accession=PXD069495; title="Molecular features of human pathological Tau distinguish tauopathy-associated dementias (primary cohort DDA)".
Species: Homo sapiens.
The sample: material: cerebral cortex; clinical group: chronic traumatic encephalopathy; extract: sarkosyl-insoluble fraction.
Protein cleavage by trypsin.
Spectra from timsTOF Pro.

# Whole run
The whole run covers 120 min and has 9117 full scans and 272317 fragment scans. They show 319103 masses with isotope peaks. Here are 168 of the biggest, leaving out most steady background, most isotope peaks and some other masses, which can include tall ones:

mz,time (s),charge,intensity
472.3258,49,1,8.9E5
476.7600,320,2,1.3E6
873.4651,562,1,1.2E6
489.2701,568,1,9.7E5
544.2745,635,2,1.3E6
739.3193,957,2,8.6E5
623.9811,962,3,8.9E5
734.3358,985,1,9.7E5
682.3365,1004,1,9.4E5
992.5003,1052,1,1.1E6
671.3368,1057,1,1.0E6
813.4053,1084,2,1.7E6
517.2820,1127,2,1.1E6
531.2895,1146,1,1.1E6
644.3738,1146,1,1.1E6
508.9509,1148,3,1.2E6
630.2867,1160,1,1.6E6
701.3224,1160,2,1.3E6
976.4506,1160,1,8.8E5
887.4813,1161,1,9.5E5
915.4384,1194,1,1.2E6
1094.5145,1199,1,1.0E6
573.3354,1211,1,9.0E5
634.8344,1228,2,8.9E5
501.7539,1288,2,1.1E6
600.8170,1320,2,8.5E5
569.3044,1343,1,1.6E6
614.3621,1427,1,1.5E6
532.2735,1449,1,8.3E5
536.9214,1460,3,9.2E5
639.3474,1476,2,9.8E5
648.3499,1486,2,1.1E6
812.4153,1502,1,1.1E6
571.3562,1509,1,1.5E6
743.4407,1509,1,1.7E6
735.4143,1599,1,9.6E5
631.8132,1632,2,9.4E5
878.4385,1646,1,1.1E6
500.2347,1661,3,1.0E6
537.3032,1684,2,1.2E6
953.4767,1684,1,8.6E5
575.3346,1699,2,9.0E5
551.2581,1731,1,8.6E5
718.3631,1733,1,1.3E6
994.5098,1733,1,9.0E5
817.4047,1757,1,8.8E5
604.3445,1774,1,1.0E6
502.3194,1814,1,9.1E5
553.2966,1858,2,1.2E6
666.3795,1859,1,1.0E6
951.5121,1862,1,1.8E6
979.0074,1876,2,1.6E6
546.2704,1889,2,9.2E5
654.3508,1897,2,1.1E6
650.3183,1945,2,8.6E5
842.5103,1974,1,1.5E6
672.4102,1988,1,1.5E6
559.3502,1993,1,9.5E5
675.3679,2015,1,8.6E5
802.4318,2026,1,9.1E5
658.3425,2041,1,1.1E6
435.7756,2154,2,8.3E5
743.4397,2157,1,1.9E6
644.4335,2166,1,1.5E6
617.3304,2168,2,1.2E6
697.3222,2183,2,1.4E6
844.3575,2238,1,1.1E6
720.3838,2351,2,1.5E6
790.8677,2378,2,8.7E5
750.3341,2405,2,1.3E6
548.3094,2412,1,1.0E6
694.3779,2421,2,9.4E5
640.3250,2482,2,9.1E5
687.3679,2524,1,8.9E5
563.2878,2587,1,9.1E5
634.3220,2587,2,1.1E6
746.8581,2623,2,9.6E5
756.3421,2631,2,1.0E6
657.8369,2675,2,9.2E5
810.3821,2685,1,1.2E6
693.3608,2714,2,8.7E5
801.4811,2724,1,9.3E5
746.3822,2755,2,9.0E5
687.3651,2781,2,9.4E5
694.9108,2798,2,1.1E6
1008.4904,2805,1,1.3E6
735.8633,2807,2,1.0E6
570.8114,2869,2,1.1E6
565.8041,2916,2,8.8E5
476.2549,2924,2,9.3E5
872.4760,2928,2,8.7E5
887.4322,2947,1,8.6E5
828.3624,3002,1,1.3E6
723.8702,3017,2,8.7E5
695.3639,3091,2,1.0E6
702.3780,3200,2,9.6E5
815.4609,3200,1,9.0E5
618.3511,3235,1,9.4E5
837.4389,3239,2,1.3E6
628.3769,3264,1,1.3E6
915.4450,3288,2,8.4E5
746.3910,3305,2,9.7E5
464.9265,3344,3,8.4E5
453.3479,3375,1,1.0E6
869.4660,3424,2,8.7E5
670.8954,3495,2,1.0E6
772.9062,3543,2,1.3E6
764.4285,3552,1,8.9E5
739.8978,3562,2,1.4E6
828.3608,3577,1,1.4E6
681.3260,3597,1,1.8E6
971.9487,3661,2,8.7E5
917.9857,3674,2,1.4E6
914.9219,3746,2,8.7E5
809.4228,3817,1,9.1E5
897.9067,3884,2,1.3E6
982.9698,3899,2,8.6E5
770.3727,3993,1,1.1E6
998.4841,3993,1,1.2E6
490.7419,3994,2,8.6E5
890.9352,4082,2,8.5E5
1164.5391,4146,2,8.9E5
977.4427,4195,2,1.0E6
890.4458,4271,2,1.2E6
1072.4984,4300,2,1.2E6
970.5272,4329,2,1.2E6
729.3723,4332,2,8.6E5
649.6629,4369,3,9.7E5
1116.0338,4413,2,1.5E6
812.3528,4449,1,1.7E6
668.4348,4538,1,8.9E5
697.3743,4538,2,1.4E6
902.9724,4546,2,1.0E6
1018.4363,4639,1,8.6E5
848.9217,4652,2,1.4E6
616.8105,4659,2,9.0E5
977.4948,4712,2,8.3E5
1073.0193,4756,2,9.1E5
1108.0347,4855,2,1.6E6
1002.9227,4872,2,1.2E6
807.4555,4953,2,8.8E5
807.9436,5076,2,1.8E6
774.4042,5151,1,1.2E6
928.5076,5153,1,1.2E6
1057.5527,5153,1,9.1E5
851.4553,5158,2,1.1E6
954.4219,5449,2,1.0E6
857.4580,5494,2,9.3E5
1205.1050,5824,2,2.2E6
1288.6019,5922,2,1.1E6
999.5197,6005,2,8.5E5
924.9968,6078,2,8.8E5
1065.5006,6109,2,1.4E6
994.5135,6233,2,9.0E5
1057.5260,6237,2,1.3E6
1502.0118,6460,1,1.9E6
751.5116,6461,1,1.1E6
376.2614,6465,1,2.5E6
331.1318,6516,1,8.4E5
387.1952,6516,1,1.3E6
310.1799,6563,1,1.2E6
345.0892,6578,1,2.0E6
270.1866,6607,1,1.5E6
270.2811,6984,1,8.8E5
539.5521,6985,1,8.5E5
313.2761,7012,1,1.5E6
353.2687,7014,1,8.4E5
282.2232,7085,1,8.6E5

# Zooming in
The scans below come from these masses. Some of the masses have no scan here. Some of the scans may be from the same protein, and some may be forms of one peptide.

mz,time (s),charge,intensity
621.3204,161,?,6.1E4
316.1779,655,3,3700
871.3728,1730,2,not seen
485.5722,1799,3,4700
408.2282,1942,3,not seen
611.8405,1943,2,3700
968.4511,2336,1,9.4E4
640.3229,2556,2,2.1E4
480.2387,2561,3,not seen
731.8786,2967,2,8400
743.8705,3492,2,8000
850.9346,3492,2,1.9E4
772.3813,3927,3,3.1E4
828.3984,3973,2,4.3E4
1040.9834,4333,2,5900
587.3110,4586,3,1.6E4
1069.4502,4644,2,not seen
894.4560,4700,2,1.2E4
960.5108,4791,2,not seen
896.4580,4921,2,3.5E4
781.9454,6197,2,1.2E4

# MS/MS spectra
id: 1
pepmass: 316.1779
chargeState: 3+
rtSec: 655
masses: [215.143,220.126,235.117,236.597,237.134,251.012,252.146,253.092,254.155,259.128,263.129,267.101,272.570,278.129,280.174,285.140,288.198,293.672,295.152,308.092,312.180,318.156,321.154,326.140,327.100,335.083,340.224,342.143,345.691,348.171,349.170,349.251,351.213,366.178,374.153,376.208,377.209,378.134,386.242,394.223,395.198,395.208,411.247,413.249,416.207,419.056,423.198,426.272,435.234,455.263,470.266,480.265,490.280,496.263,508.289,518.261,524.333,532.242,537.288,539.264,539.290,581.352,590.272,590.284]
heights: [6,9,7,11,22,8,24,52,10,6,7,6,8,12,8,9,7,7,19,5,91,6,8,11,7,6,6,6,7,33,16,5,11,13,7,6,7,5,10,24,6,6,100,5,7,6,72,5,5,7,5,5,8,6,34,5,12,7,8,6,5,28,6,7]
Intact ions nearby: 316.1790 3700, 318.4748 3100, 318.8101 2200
Fragment ions:
y3+	411.247
y2+	312.180
b4+	423.198
b2+	253.092
b3-H2O+	348.171
y5+	581.352
y3-NH3+	394.223
int VH	237.134
y2-NH3+	295.152
b3+	366.178
y4+	524.333
y4-NH3++	254.155
a4+	395.208
First choice: HDLGIVHR
Estimated confidence: 0.98
Runners-up: nothing close

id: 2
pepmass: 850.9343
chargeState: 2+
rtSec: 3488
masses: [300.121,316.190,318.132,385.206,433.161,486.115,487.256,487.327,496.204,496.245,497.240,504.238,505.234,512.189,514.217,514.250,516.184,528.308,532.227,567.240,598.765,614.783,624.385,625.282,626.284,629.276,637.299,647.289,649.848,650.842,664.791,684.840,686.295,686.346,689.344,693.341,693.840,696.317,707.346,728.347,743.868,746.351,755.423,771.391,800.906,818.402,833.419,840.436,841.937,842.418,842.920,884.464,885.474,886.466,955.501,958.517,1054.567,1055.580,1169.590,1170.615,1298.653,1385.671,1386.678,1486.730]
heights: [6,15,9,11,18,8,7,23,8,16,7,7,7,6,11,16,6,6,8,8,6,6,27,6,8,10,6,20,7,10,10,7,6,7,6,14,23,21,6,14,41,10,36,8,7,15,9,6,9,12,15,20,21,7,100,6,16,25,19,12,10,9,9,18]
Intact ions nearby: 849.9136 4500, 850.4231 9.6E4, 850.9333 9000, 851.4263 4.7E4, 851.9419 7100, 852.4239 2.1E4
Fragment ions:
y8+	955.501
y13++	743.868
y6+	755.423
y5+	624.385
y12++ iso1	693.840
y4+	487.327
y7+ iso1	885.474
y7+	884.464
b6+	647.289
y10+	1169.590
y13+	1486.730
y9+	1054.567
b5-H2O+	514.250
b3+	316.190
p-NH3++ iso1	842.920
b7-H2O+	728.347
y12++	693.341
p-NH3++	842.418
b4-H2O+	385.206
b12++	664.791
b6-H2O+	629.276
b7+	746.351
y11+	1298.653
y12+ iso1	1386.678
p-H2O++	841.937
y12+	1385.671
int TSE	318.132
y12-NH3++	684.840
int EMHN	512.189
int TSE-H2O	300.121
b11-H2O++	598.765
First choice: TITSEDVAEMHNILK
Estimated confidence: 0.99
Runners-up: nothing close

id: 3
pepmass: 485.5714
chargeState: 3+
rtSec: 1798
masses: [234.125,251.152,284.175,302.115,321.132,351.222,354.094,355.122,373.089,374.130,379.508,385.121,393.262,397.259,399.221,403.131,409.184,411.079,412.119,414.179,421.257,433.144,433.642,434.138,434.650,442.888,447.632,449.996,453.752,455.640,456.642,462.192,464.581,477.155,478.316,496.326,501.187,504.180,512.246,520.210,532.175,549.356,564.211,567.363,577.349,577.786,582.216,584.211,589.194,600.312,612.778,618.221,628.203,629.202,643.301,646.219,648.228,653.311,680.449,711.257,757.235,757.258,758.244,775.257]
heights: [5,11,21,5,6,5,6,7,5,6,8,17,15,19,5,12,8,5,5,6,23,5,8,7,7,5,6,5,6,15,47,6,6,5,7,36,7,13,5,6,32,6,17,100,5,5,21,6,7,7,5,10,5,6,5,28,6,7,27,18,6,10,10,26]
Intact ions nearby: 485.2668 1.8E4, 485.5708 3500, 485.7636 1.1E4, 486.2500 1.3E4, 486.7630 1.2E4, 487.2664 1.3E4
Fragment ions:
y5+	567.363
y4+	496.326
b5+	532.175
b6+	646.219
y6+	680.449
b7+	775.257
int AVLH	421.257
b6-CH4SO+	582.216
y2+	284.175
y3+	397.259
b4-H2O+	385.121
a5+	504.180
b4+	403.131
int LH	251.152
a6+	618.221
b7-H2O+	757.258
y4-H2O+	478.316
y10++	600.312
b6-H2O+	628.203
First choice: (pyro)-EGSM(ox)ENEIAVLHK
Estimated confidence: 0.75
Runners-up: other (confidence 0.25)

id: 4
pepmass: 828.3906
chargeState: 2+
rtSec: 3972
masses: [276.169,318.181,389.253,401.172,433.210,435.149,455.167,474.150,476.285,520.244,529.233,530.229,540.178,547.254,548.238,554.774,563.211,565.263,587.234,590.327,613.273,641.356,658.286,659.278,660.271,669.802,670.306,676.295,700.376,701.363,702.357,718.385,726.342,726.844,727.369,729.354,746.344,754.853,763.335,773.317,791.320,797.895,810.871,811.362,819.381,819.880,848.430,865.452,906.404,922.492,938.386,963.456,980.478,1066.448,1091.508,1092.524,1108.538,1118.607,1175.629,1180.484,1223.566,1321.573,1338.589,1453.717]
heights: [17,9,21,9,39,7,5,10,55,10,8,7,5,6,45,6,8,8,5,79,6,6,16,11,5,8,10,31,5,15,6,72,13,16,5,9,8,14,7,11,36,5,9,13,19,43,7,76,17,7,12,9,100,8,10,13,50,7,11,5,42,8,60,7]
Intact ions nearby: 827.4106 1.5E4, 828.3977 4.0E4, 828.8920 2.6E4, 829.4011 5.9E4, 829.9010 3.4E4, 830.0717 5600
Fragment ions:
y8+	980.478
y5+	590.327
y7+	865.452
y6+	718.385
y11+	1338.589
y4+	476.285
y9+	1108.538
b5+	548.238
p-NH3++	819.880
y10+	1223.566
b4+	433.210
b7+	791.320
b6+	676.295
y3+	389.253
p-H2O++	819.381
y2+	276.169
b6-H2O+	658.286
y12++ iso1	726.844
y6-NH3+	701.363
y13++	754.853
y12++	726.342
b8+	938.386
b7-H2O+	773.317
int DDQD	474.150
y9-NH3+	1091.508
y11++ iso1	670.306
a5+	520.244
y8-NH3+	963.456
b3+	318.181
y11++	669.802
y11-NH3+	1321.573
y13-NH3++	746.344
b9+	1066.448
b5-H2O+	530.229
y7-NH3+	848.430
y9++	554.774
b10+	1180.484
y6-H2O+	700.376
First choice: FGIDDQDFQNSLTR
Estimated confidence: 0.99
Runners-up: nothing close

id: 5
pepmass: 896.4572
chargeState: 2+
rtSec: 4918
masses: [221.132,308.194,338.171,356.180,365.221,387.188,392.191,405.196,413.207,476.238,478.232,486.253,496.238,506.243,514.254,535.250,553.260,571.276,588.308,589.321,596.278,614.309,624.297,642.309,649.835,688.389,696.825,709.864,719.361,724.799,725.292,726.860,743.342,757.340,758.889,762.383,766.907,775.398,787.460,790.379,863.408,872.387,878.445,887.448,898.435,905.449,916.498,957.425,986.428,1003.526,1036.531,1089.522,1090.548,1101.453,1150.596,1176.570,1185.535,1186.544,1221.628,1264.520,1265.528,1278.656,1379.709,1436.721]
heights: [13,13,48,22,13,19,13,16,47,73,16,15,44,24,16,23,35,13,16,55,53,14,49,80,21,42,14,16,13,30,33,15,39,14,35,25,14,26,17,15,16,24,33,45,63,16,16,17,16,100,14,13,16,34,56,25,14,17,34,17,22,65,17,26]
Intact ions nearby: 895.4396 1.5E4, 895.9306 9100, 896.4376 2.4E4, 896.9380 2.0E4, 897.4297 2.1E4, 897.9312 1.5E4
Fragment ions:
y9+	1003.526
b7+	642.309
y12+	1278.656
y10+	1150.596
b7-H2O+	624.297
b3-H2O+	338.171
b4+	413.207
p-H2O++	887.448
b5-H2O+	496.238
y6+	688.389
b6-H2O+	553.260
y11+	1221.628
y14+	1436.721
y15++	775.398
b3+	356.180
y13+	1379.709
y7+	787.460
y8+	916.498
y14-H2O++	709.864
b5+	514.254
a5+	486.253
a7+	614.309
y15-NH3++	766.907
b6+	571.276
First choice: (fo)-DVLGTGAFSEVILAEDK
Estimated confidence: 0.80
Runners-up: other (confidence 0.20)

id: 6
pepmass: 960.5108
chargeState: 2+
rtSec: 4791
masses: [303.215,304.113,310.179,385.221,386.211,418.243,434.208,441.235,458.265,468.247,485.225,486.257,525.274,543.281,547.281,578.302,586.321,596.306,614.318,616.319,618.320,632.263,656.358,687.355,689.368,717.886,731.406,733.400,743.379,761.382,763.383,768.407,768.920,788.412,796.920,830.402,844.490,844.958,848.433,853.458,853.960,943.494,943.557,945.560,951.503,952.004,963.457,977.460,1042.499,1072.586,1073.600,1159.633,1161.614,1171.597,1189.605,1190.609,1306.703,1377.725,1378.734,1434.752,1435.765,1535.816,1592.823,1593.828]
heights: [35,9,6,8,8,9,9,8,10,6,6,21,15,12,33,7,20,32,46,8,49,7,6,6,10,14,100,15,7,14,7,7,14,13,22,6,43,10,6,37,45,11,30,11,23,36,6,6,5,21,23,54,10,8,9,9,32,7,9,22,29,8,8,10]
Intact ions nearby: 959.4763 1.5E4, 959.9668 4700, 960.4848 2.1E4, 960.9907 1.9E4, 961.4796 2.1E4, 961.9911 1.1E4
Fragment ions:
y6+	731.406
y10+	1159.633
y5+	618.320
b7+	614.318
y16++ iso1	853.960
y7+	844.490
y16++	853.458
p-NH3++	952.004
y2+	303.215
y4+	547.281
y11+	1306.703
b7-H2O+	596.306
y8+	943.557
y13+ iso1	1435.765
p-H2O++	951.503
y15++	796.920
y13+	1434.752
y9+	1072.586
b5+	486.257
a7+	586.321
b6-H2O+	525.274
y13++	717.886
b8+	761.382
y15-NH3++	788.412
b6+	543.281
y12++	689.368
y15+ iso1	1593.828
a12+	1161.614
a5+	458.265
y16-NH3++	844.958
b12+	1189.605
b12+ iso1	1190.609
y3+	418.243
y12+ iso1	1378.734
y14+	1535.816
b12-H2O+	1171.597
y15+	1592.823
y12+	1377.725
y14++	768.407
b8-H2O+	743.379
b9-H2O+	830.402
b5-H2O+	468.247
b3-H2O+	310.179
b10+	977.460
First choice: DVLGTGAFSEVILAEDKR
Estimated confidence: 0.99
Runners-up: nothing close

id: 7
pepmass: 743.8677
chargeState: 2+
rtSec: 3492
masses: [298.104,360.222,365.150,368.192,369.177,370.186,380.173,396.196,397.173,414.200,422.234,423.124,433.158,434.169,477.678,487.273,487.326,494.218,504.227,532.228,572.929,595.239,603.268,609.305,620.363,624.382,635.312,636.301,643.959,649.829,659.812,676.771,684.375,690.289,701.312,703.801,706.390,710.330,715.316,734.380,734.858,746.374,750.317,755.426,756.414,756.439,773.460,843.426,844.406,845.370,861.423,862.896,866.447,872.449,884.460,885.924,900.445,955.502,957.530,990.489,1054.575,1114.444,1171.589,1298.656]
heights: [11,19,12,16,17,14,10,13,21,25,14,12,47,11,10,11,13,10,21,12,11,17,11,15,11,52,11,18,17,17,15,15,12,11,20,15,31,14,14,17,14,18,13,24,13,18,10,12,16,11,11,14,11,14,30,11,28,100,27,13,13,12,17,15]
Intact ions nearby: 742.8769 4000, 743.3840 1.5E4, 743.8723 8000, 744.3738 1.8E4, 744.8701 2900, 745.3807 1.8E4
Relative to scan 2, the neutral mass is about 214.13 Da lighter. Shared peaks include scan 2's y4+, y5+, y6+, y7+, y8+, y9+ and y11+. Moved by the same mass: that scan's b6+ to 433.158 (b4+ here), b7+ to 532.228 (b5+ here).
Fragment ions:
y8+	955.502
y5+	624.382
b4+	433.158
y7+	884.460
y6+	755.426
y11++	649.829
y11+	1298.656
p-H2O++	734.858
y4+	487.326
y9+	1054.575
b5+	532.228
b10+	1114.444
b6+	603.268
y7-H2O+	866.447
First choice: TSEDVAEMHNILK
Estimated confidence: 0.99
Runners-up: nothing close

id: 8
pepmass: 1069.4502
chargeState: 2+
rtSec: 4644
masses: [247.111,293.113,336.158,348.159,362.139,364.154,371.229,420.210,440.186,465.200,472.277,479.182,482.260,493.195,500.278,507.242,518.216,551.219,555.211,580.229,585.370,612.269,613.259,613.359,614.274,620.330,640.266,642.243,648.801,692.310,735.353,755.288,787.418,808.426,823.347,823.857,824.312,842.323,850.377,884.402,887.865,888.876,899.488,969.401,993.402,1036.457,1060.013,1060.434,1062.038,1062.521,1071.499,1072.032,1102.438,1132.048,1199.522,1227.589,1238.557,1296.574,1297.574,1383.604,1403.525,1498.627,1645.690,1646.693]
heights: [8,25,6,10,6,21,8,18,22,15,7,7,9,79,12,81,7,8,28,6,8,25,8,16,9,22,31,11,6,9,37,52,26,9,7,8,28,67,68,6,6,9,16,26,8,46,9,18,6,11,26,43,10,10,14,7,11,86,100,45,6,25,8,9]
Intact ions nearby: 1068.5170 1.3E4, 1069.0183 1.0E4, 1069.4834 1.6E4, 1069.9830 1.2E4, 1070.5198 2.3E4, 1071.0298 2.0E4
Fragment ions:
y11+ iso1	1297.574
y11+	1296.574
y5+	507.242
b4+	493.195
y8+	850.377
b7+	842.323
b6+	755.288
y9+	1036.457
y12+	1383.604
y7+	735.353
b5+	640.266
int YEFD	555.211
b7-H2O+	824.312
y16++	969.401
a5+	612.269
y13+	1498.627
int EY	293.113
y6+	620.330
b3+	364.154
y4+	420.210
p-H2O++	1060.434
a4+	465.200
y10+	1199.522
b9+	1102.438
y14+ iso1	1646.693
y12++	692.310
y14+	1645.690
y14++	823.347
y11++	648.801
y15++	887.865
a3+	336.158
b11+	1403.525
First choice: AEYEFDSPYWDDISDSAK
Estimated confidence: 0.99
Runners-up: nothing close

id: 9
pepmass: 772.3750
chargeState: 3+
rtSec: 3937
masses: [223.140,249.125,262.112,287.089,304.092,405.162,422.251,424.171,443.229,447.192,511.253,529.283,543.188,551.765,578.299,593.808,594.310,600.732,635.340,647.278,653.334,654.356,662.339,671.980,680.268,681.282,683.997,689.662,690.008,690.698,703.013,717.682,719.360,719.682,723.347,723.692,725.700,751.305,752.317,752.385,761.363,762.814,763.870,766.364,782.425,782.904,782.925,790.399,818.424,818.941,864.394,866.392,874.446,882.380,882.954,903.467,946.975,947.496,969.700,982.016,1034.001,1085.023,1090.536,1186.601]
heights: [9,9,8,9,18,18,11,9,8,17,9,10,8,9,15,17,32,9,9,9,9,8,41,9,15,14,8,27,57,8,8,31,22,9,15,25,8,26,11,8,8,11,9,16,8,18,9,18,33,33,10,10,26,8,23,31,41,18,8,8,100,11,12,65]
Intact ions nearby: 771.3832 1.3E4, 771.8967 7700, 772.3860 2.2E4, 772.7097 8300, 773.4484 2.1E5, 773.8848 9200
Fragment ions:
y18++	1034.001
y11+	1186.601
y17++	946.975
y6+	662.339
y15++	818.424
y9+	903.467
b6+	751.305
y7+	719.360
y8+	790.399
y14++	782.904
b3-H2O+	405.162
y11++	593.808
p-H2O+++	766.364
b5+	680.268
y19+++	723.347
b19++	1085.023
b7+	864.394
y12-H2O++	653.334
b2+	249.125
y9-H2O++	443.229
First choice: FTC(pam)EQALQHPWIAGDTALDK
Estimated confidence: 0.99
Runners-up: nothing close

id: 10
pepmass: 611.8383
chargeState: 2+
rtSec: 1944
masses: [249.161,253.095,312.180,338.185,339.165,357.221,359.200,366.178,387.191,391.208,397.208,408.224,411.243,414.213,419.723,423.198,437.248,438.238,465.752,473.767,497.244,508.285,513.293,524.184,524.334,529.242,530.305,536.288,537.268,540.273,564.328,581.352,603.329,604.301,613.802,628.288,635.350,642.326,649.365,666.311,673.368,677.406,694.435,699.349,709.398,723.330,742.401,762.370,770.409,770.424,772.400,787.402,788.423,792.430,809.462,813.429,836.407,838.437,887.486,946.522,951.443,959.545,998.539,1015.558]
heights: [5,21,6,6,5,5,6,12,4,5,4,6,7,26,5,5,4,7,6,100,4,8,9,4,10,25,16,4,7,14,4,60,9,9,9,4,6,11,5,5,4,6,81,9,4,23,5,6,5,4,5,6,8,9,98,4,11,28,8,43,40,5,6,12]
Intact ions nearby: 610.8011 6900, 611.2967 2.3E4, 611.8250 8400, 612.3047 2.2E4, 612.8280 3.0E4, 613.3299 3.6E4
Against scan 1, the neutral mass is about 276.15 Da heavier. Recurring here: scan 1's y2+, y3+, y4+ and y5+. Shifted by that mass: that scan's b2+ to 529.242 (b4+ here), b3+ to 642.326 (b5+ here), b4+ to 699.349 (b6+ here).
Fragment ions:
y8++	473.767
y7+	809.462
y6+	694.435
y5+	581.352
y8+	946.522
b3+	414.213
b4+	529.242
int HD	253.095
y9++	530.305
int LHD	366.178
b5+	642.326
y4+	524.334
y7-NH3+	792.430
b6+	699.349
p-NH3++	603.329
y3+	411.243
y2+	312.180
y6-NH3+	677.406
int HDLG	423.198
a2+	249.161
y5-NH3+	564.328
First choice: YLHDLGIVHR
Estimated confidence: 0.99
Runners-up: nothing close

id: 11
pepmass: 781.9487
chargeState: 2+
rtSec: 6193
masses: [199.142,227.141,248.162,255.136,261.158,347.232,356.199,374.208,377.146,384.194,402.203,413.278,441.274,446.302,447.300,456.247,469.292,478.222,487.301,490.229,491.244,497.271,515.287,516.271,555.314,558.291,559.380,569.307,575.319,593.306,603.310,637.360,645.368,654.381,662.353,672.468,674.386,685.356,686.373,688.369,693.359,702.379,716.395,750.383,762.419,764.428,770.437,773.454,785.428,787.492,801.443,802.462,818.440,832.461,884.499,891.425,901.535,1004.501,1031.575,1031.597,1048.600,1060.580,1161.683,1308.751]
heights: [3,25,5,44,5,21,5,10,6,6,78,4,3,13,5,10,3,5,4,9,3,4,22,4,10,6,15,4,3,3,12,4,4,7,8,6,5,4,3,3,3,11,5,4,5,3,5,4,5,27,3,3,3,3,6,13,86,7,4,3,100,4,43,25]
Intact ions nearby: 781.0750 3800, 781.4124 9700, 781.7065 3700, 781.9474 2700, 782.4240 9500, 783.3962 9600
Fragment ions:
y9+	1048.600
y8+	901.535
b3+	402.203
b2+	255.136
y10+	1161.683
y7+	787.492
a2+	227.141
y11+	1308.751
b4+	515.287
y3+	347.232
y5+	559.380
b7+	891.425
y4+	446.302
int NDLL	456.247
a3+	374.208
int LFND	490.229
b5+	662.353
b8+	1004.501
int FND	377.146
y6+	672.468
b3-H2O+	384.194
y8-NH3+	884.499
int FL	261.158
y2+	248.162
y9-NH3+	1031.575
b4-H2O+	497.271
int LVVT	413.278
int DLLV	441.274
First choice: (+26)-EVFLFNDLLVVTK
Estimated confidence: 0.90
Runners-up: nothing close

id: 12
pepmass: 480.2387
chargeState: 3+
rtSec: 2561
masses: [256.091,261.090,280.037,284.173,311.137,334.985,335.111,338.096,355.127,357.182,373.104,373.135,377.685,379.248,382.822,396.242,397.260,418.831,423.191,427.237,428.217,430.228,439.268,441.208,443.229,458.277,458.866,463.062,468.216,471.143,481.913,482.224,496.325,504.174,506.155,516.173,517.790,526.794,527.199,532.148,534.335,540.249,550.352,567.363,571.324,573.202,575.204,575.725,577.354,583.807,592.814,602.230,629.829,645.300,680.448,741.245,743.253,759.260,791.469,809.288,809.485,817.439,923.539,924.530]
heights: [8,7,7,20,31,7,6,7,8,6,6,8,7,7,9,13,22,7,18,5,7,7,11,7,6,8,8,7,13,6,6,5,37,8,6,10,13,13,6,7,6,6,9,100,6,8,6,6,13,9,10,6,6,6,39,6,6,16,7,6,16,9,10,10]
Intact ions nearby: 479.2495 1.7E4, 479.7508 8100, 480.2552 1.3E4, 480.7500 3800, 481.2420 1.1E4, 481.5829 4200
Fragment ions:
y5+	567.363
y6+	680.448
y4+	496.325
y3+	397.260
y2+	284.173
b7+	759.260
y7+	809.485
y9-H2O++	517.790
y7-H2O++	396.242
y9++	526.794
y8+	923.539
b5+	516.173
y10-NH3++	583.807
int ENE-H2O	355.127
int MENE	504.174
int ENE	373.135
b3+	256.091
y3-H2O+	379.248
int NEIA	428.217
y7-H2O+	791.469
int ME	261.090
b7-H2O+	741.245
y12+++	443.229
First choice: (pyro)-EGSMENEIAVLHK
Estimated confidence: 0.70
Runners-up: other (confidence 0.30)

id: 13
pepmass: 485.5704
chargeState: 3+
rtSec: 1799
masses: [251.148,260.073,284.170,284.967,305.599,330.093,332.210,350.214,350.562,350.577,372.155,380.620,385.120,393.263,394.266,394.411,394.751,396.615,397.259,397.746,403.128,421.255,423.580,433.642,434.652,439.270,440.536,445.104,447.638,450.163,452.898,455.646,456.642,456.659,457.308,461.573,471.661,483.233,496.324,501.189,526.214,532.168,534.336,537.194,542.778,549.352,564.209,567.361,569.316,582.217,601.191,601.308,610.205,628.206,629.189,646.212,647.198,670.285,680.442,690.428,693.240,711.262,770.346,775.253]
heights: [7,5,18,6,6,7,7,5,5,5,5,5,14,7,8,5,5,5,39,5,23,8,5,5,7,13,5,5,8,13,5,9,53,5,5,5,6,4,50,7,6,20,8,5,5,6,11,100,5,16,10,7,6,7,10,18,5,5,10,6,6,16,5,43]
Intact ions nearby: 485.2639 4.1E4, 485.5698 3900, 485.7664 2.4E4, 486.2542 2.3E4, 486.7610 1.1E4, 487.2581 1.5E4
Fragment ions:
y5+	567.361
y4+	496.324
b7+	775.253
y3+	397.259
b4+	403.128
b5+	532.168
b6+	646.212
y2+	284.170
b6-CH4SO+	582.217
b4-H2O+	385.120
y6+	680.442
b6-NH3+	629.189
int AVLH	421.255
y6-NH3++	332.210
b6-H2O+	628.206
int LH	251.148
First choice: (pyro)-EGSM(ox)ENEIAVLHK
Estimated confidence: 0.70
Runners-up: other (confidence 0.30)

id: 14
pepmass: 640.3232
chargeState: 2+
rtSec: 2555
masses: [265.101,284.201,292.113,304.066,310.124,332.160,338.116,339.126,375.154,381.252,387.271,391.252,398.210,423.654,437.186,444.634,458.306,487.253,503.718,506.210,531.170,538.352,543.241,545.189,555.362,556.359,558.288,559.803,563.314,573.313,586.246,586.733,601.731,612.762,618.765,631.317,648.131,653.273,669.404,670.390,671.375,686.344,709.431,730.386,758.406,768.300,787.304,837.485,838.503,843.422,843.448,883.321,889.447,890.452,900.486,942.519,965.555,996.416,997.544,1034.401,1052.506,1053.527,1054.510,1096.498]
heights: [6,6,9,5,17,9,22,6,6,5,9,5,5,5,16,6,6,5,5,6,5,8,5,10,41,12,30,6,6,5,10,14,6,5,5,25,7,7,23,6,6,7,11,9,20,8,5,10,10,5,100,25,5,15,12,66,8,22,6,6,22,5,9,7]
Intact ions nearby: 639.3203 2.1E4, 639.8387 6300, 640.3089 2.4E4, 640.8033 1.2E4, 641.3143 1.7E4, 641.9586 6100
Fragment ions:
y7+	843.448
y8+	942.519
y5+	555.362
p-H2O++	631.317
y6+	669.404
b2+	338.116
a2+	310.124
b3+	437.186
y3+	387.271
y4+	458.306
int PALV	381.252
First choice: YC(pam)VC(pam)NPALVR
Estimated confidence: 0.99
Runners-up: nothing close

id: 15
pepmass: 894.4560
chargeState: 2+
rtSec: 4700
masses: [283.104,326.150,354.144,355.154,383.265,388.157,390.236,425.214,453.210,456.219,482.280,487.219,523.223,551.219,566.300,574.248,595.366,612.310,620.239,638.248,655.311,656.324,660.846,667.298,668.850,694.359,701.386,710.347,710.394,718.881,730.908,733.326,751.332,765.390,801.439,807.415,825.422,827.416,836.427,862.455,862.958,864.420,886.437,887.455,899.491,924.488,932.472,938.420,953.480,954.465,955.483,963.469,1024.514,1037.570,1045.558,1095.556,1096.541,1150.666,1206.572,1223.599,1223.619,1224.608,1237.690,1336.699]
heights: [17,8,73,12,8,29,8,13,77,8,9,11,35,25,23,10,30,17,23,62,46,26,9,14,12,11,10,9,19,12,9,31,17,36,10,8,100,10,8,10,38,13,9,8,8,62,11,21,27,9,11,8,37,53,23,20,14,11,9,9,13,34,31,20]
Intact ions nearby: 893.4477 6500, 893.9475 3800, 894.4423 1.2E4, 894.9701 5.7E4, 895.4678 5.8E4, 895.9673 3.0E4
Fragment ions:
y7+	825.422
y8+	924.488
b5+	638.248
y9+	1037.570
y5+	655.311
a4+	523.223
b6-H2O+	733.326
y11+	1237.690
b3+	388.157
b4+	551.219
b5-H2O+	620.239
b6+	751.332
b7+	864.420
y10+	1150.666
b8+	963.469
int LLVG	383.265
a7+	836.427
y7-H2O+	807.415
First choice: (fo)-LMDYSLLVGIHDVER
Estimated confidence: 0.80
Runners-up: other (confidence 0.20)

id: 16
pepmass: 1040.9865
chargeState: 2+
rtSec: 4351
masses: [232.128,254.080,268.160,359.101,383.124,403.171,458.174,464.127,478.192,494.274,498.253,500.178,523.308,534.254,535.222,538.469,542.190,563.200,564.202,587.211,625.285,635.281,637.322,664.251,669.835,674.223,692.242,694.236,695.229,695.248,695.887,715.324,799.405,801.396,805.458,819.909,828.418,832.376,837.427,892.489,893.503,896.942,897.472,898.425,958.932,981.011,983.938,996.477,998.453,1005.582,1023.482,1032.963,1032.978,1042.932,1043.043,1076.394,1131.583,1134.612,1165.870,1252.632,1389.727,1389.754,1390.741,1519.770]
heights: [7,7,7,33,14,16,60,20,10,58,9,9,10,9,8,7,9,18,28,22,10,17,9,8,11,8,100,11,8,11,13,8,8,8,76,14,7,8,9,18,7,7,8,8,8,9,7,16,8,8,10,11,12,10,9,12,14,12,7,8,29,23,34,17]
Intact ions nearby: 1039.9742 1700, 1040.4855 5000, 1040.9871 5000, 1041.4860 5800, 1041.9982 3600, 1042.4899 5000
Fragment ions:
b5+	692.242
y7+	805.458
y4+	494.274
y13+ iso1	1390.741
y13+	1389.727
b3+	464.127
b4+	563.200
y8+	892.489
y10+	1134.612
b9+	1076.394
int PGTEL	498.253
b5-H2O+	674.223
y9+	1005.582
First choice: DC(pam)C(pam)VEPGTELSPTLPHQL
Estimated confidence: 0.90
Runners-up: nothing close

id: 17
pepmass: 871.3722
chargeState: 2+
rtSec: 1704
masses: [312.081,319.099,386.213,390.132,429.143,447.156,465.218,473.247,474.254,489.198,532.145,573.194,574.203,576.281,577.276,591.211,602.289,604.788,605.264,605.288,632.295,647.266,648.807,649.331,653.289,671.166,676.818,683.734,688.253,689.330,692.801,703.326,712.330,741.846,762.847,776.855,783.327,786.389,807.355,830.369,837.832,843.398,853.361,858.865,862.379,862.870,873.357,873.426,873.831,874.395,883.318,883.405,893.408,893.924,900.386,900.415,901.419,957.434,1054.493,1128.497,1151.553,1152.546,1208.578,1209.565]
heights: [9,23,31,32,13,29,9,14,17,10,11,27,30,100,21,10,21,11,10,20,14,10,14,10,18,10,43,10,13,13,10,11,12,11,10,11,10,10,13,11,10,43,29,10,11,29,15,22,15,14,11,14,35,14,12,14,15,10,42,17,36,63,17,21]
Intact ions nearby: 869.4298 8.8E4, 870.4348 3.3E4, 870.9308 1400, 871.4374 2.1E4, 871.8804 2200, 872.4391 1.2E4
Fragment ions:
y12++	576.281
y8+	843.398
y15++	676.818
y11+	1054.493
y12+	1151.553
b3+	390.132
y3+	386.213
b4+	447.156
p-NH3++	862.870
b6-H2O+	573.194
b2+	319.099
y5+	602.289
y13+	1208.578
y9+ iso1	901.419
y4+	473.247
y9+	900.415
y9-NH3+	883.405
y6+	689.330
b7+	688.253
b4-H2O+	429.143
y16++	712.330
y16-H2O++	703.326
y17++	776.855
p-H2O++	862.379
y13++	604.788
b6+	591.211
y10+	957.434
First choice: (ac)-M(ox)EAGSGPPGGPGSESPNR
Estimated confidence: 0.99
Runners-up: nothing close

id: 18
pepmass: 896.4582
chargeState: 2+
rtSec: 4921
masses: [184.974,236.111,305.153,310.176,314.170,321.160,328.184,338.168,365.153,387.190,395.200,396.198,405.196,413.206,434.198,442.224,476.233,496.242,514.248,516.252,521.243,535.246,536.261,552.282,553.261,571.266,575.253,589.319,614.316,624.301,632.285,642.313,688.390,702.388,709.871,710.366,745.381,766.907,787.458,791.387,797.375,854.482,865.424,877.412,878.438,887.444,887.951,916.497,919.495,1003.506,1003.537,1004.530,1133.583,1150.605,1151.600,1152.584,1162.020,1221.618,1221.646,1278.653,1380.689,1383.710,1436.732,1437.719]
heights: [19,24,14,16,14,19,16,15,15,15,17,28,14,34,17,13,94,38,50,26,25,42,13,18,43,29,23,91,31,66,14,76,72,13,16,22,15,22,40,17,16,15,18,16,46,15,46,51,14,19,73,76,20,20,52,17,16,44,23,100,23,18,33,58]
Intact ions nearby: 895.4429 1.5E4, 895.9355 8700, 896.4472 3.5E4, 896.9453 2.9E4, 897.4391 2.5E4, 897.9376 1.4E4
Fragment ions:
y12+	1278.653
b7+	642.313
y9+	1003.537
y6+	688.390
b7-H2O+	624.301
y8+	916.497
b5+	514.248
p-NH3++	887.951
b6-H2O+	553.261
y7+	787.458
b5-H2O+	496.242
b4+	413.206
y14+	1436.732
a7+	614.316
b6+	571.266
y11+	1221.646
y14-NH3++	710.366
y15-NH3++	766.907
y10-NH3+	1133.583
y10+	1150.605
b14-H2O+	1383.710
b4-H2O+	395.200
y14-H2O++	709.871
a3+	328.184
b3-H2O+	338.168
p-H2O++	887.444
int LAE	314.170
First choice: (fo)-DVLGTGAFSEVILAEDK
Estimated confidence: 0.80
Runners-up: other (confidence 0.20)

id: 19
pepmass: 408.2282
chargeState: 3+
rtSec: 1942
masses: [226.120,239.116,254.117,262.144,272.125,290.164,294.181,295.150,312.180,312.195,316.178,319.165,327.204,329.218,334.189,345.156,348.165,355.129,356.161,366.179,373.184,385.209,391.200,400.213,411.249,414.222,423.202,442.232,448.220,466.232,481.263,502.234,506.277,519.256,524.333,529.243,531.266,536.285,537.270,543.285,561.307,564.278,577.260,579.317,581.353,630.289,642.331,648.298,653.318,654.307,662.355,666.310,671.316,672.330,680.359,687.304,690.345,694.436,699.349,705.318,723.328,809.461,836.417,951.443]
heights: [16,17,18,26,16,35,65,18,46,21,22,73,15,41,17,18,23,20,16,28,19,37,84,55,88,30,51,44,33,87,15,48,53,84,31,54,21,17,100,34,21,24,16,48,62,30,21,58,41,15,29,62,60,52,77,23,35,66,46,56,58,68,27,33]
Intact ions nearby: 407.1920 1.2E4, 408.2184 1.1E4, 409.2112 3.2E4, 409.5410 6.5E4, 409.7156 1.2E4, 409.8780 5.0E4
Same neutral mass as scan 10, in a different charge state and at about the same time. Shared peaks include scan 10's b5+, b6+, y2+, y3+, y4+, y5+, y6+ and y7+.
Fragment ions:
y3+	411.249
y7+	809.461
y6+	694.436
y5+	581.353
b4+	529.243
b6+	699.349
y2+	312.180
y4+	524.333
y8+++	316.178
b5+	642.331
y2-NH3+	295.150
First choice: YLHDLGIVHR
Estimated confidence: 0.99
Runners-up: nothing close

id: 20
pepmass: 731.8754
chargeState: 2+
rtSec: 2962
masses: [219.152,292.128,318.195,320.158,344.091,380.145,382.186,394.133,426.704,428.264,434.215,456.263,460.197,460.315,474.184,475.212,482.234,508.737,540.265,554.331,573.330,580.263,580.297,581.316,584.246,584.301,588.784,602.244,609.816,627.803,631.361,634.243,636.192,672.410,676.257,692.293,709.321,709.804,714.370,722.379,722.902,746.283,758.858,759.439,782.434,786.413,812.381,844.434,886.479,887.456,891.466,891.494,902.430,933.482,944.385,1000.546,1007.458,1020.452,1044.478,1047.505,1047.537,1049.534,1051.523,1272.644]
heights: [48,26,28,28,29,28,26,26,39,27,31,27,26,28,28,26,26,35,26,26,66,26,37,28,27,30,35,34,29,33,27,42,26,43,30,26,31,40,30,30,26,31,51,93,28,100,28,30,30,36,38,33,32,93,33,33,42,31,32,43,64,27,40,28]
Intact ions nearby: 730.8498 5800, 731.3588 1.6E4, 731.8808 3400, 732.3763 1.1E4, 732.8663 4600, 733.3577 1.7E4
Fragment ions:
y7+	759.439
y8+	933.482
y5+	573.330
y9+	1047.537
y6+	672.410
First choice: STNLNC(pam)SVIADVR
Estimated confidence: 0.90
Runners-up: nothing close

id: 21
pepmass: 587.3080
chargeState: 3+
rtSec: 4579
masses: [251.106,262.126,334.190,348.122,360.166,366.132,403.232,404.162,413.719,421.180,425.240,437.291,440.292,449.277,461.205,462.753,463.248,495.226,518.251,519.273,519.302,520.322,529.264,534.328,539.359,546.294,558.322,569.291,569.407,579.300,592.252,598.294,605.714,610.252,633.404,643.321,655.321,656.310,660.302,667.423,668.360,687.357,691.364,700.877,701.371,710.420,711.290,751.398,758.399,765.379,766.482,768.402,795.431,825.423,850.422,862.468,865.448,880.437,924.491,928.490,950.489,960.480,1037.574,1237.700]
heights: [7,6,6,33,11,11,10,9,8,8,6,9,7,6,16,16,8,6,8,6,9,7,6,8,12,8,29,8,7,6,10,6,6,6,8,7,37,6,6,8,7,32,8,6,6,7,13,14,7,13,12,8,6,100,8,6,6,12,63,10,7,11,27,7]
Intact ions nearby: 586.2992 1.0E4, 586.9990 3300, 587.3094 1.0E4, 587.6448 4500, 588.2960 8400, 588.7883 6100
Fragment ions:
y7+	825.423
y8+	924.491
y5+	655.321
int DYS-H2O	348.122
y9+	1037.574
y8++	462.753
b3+	360.166
int DYS	366.132
b5-H2O+	592.252
y3+	403.232
y6+	768.402
y4+	518.251
y11+	1237.700
y13++	758.399
b5+	610.252
y12++	700.877
First choice: LMDYSLLVGIHDVER
Estimated confidence: 0.99
Runners-up: nothing close

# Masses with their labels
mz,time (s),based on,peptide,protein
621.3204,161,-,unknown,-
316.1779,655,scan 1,HDLGIVHR,CAMK1
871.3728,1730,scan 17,(ac)-M(ox)EAGSGPPGGPGSESPNR,IQSEC2
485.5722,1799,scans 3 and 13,(pyro)-EGSM(ox)ENEIAVLHK (uncertain),"CAMK1, if the peptide is right"
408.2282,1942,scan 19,YLHDLGIVHR,CAMK1
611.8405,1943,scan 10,YLHDLGIVHR,CAMK1
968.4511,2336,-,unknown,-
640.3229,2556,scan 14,YC(pam)VC(pam)NPALVR,IQSEC2
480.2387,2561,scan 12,(pyro)-EGSMENEIAVLHK (uncertain),"CAMK1, if the peptide is right"
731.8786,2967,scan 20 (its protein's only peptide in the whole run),STNLNC(pam)SVIADVR,MRPL53 (rests on one peptide)
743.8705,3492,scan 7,TSEDVAEMHNILK,PIP4K2A
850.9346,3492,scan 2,TITSEDVAEMHNILK,PIP4K2A
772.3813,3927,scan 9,FTC(pam)EQALQHPWIAGDTALDK,CAMK1
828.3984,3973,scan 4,FGIDDQDFQNSLTR,PIP4K2A
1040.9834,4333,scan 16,DC(pam)C(pam)VEPGTELSPTLPHQL,CAMK1
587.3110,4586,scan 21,LMDYSLLVGIHDVER,PIP4K2A
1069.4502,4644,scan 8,AEYEFDSPYWDDISDSAK,CAMK1 (or a close relative)
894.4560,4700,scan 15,(fo)-LMDYSLLVGIHDVER (uncertain),"PIP4K2A, if the peptide is right"
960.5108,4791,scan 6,DVLGTGAFSEVILAEDKR,CAMK1
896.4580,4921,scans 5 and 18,(fo)-DVLGTGAFSEVILAEDK (uncertain),"CAMK1, if the peptide is right"
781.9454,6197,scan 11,(+26)-EVFLFNDLLVVTK,IQSEC2

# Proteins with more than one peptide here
- Scans 1, 6, 8, 9, 10, 16 and 19: 6 peptides of Calcium/calmodulin-dependent protein kinase type 1 (CAMK1, Q14012). These scans cover residues 24-41, 131-140, 233-250, 265-284 and 353-370 of its 370 residues. 1 of the peptides could also come from a close relative. Scans 3, 5, 12, 13 and 18 may belong here too.
- Scans 2, 4, 7 and 21: 4 peptides of Phosphatidylinositol 5-phosphate 4-kinase type-2 alpha (PIP4K2A, P48426). These scans cover residues 105-118, 146-160 and 271-285 of its 406 residues. Scan 15 may belong here too.
- Scans 11, 14 and 17: 3 peptides of IQ motif and SEC7 domain-containing protein 2 (IQSEC2, Q5JU85). These scans cover residues 1-18, 864-873 and 996-1008 of its 1488 residues.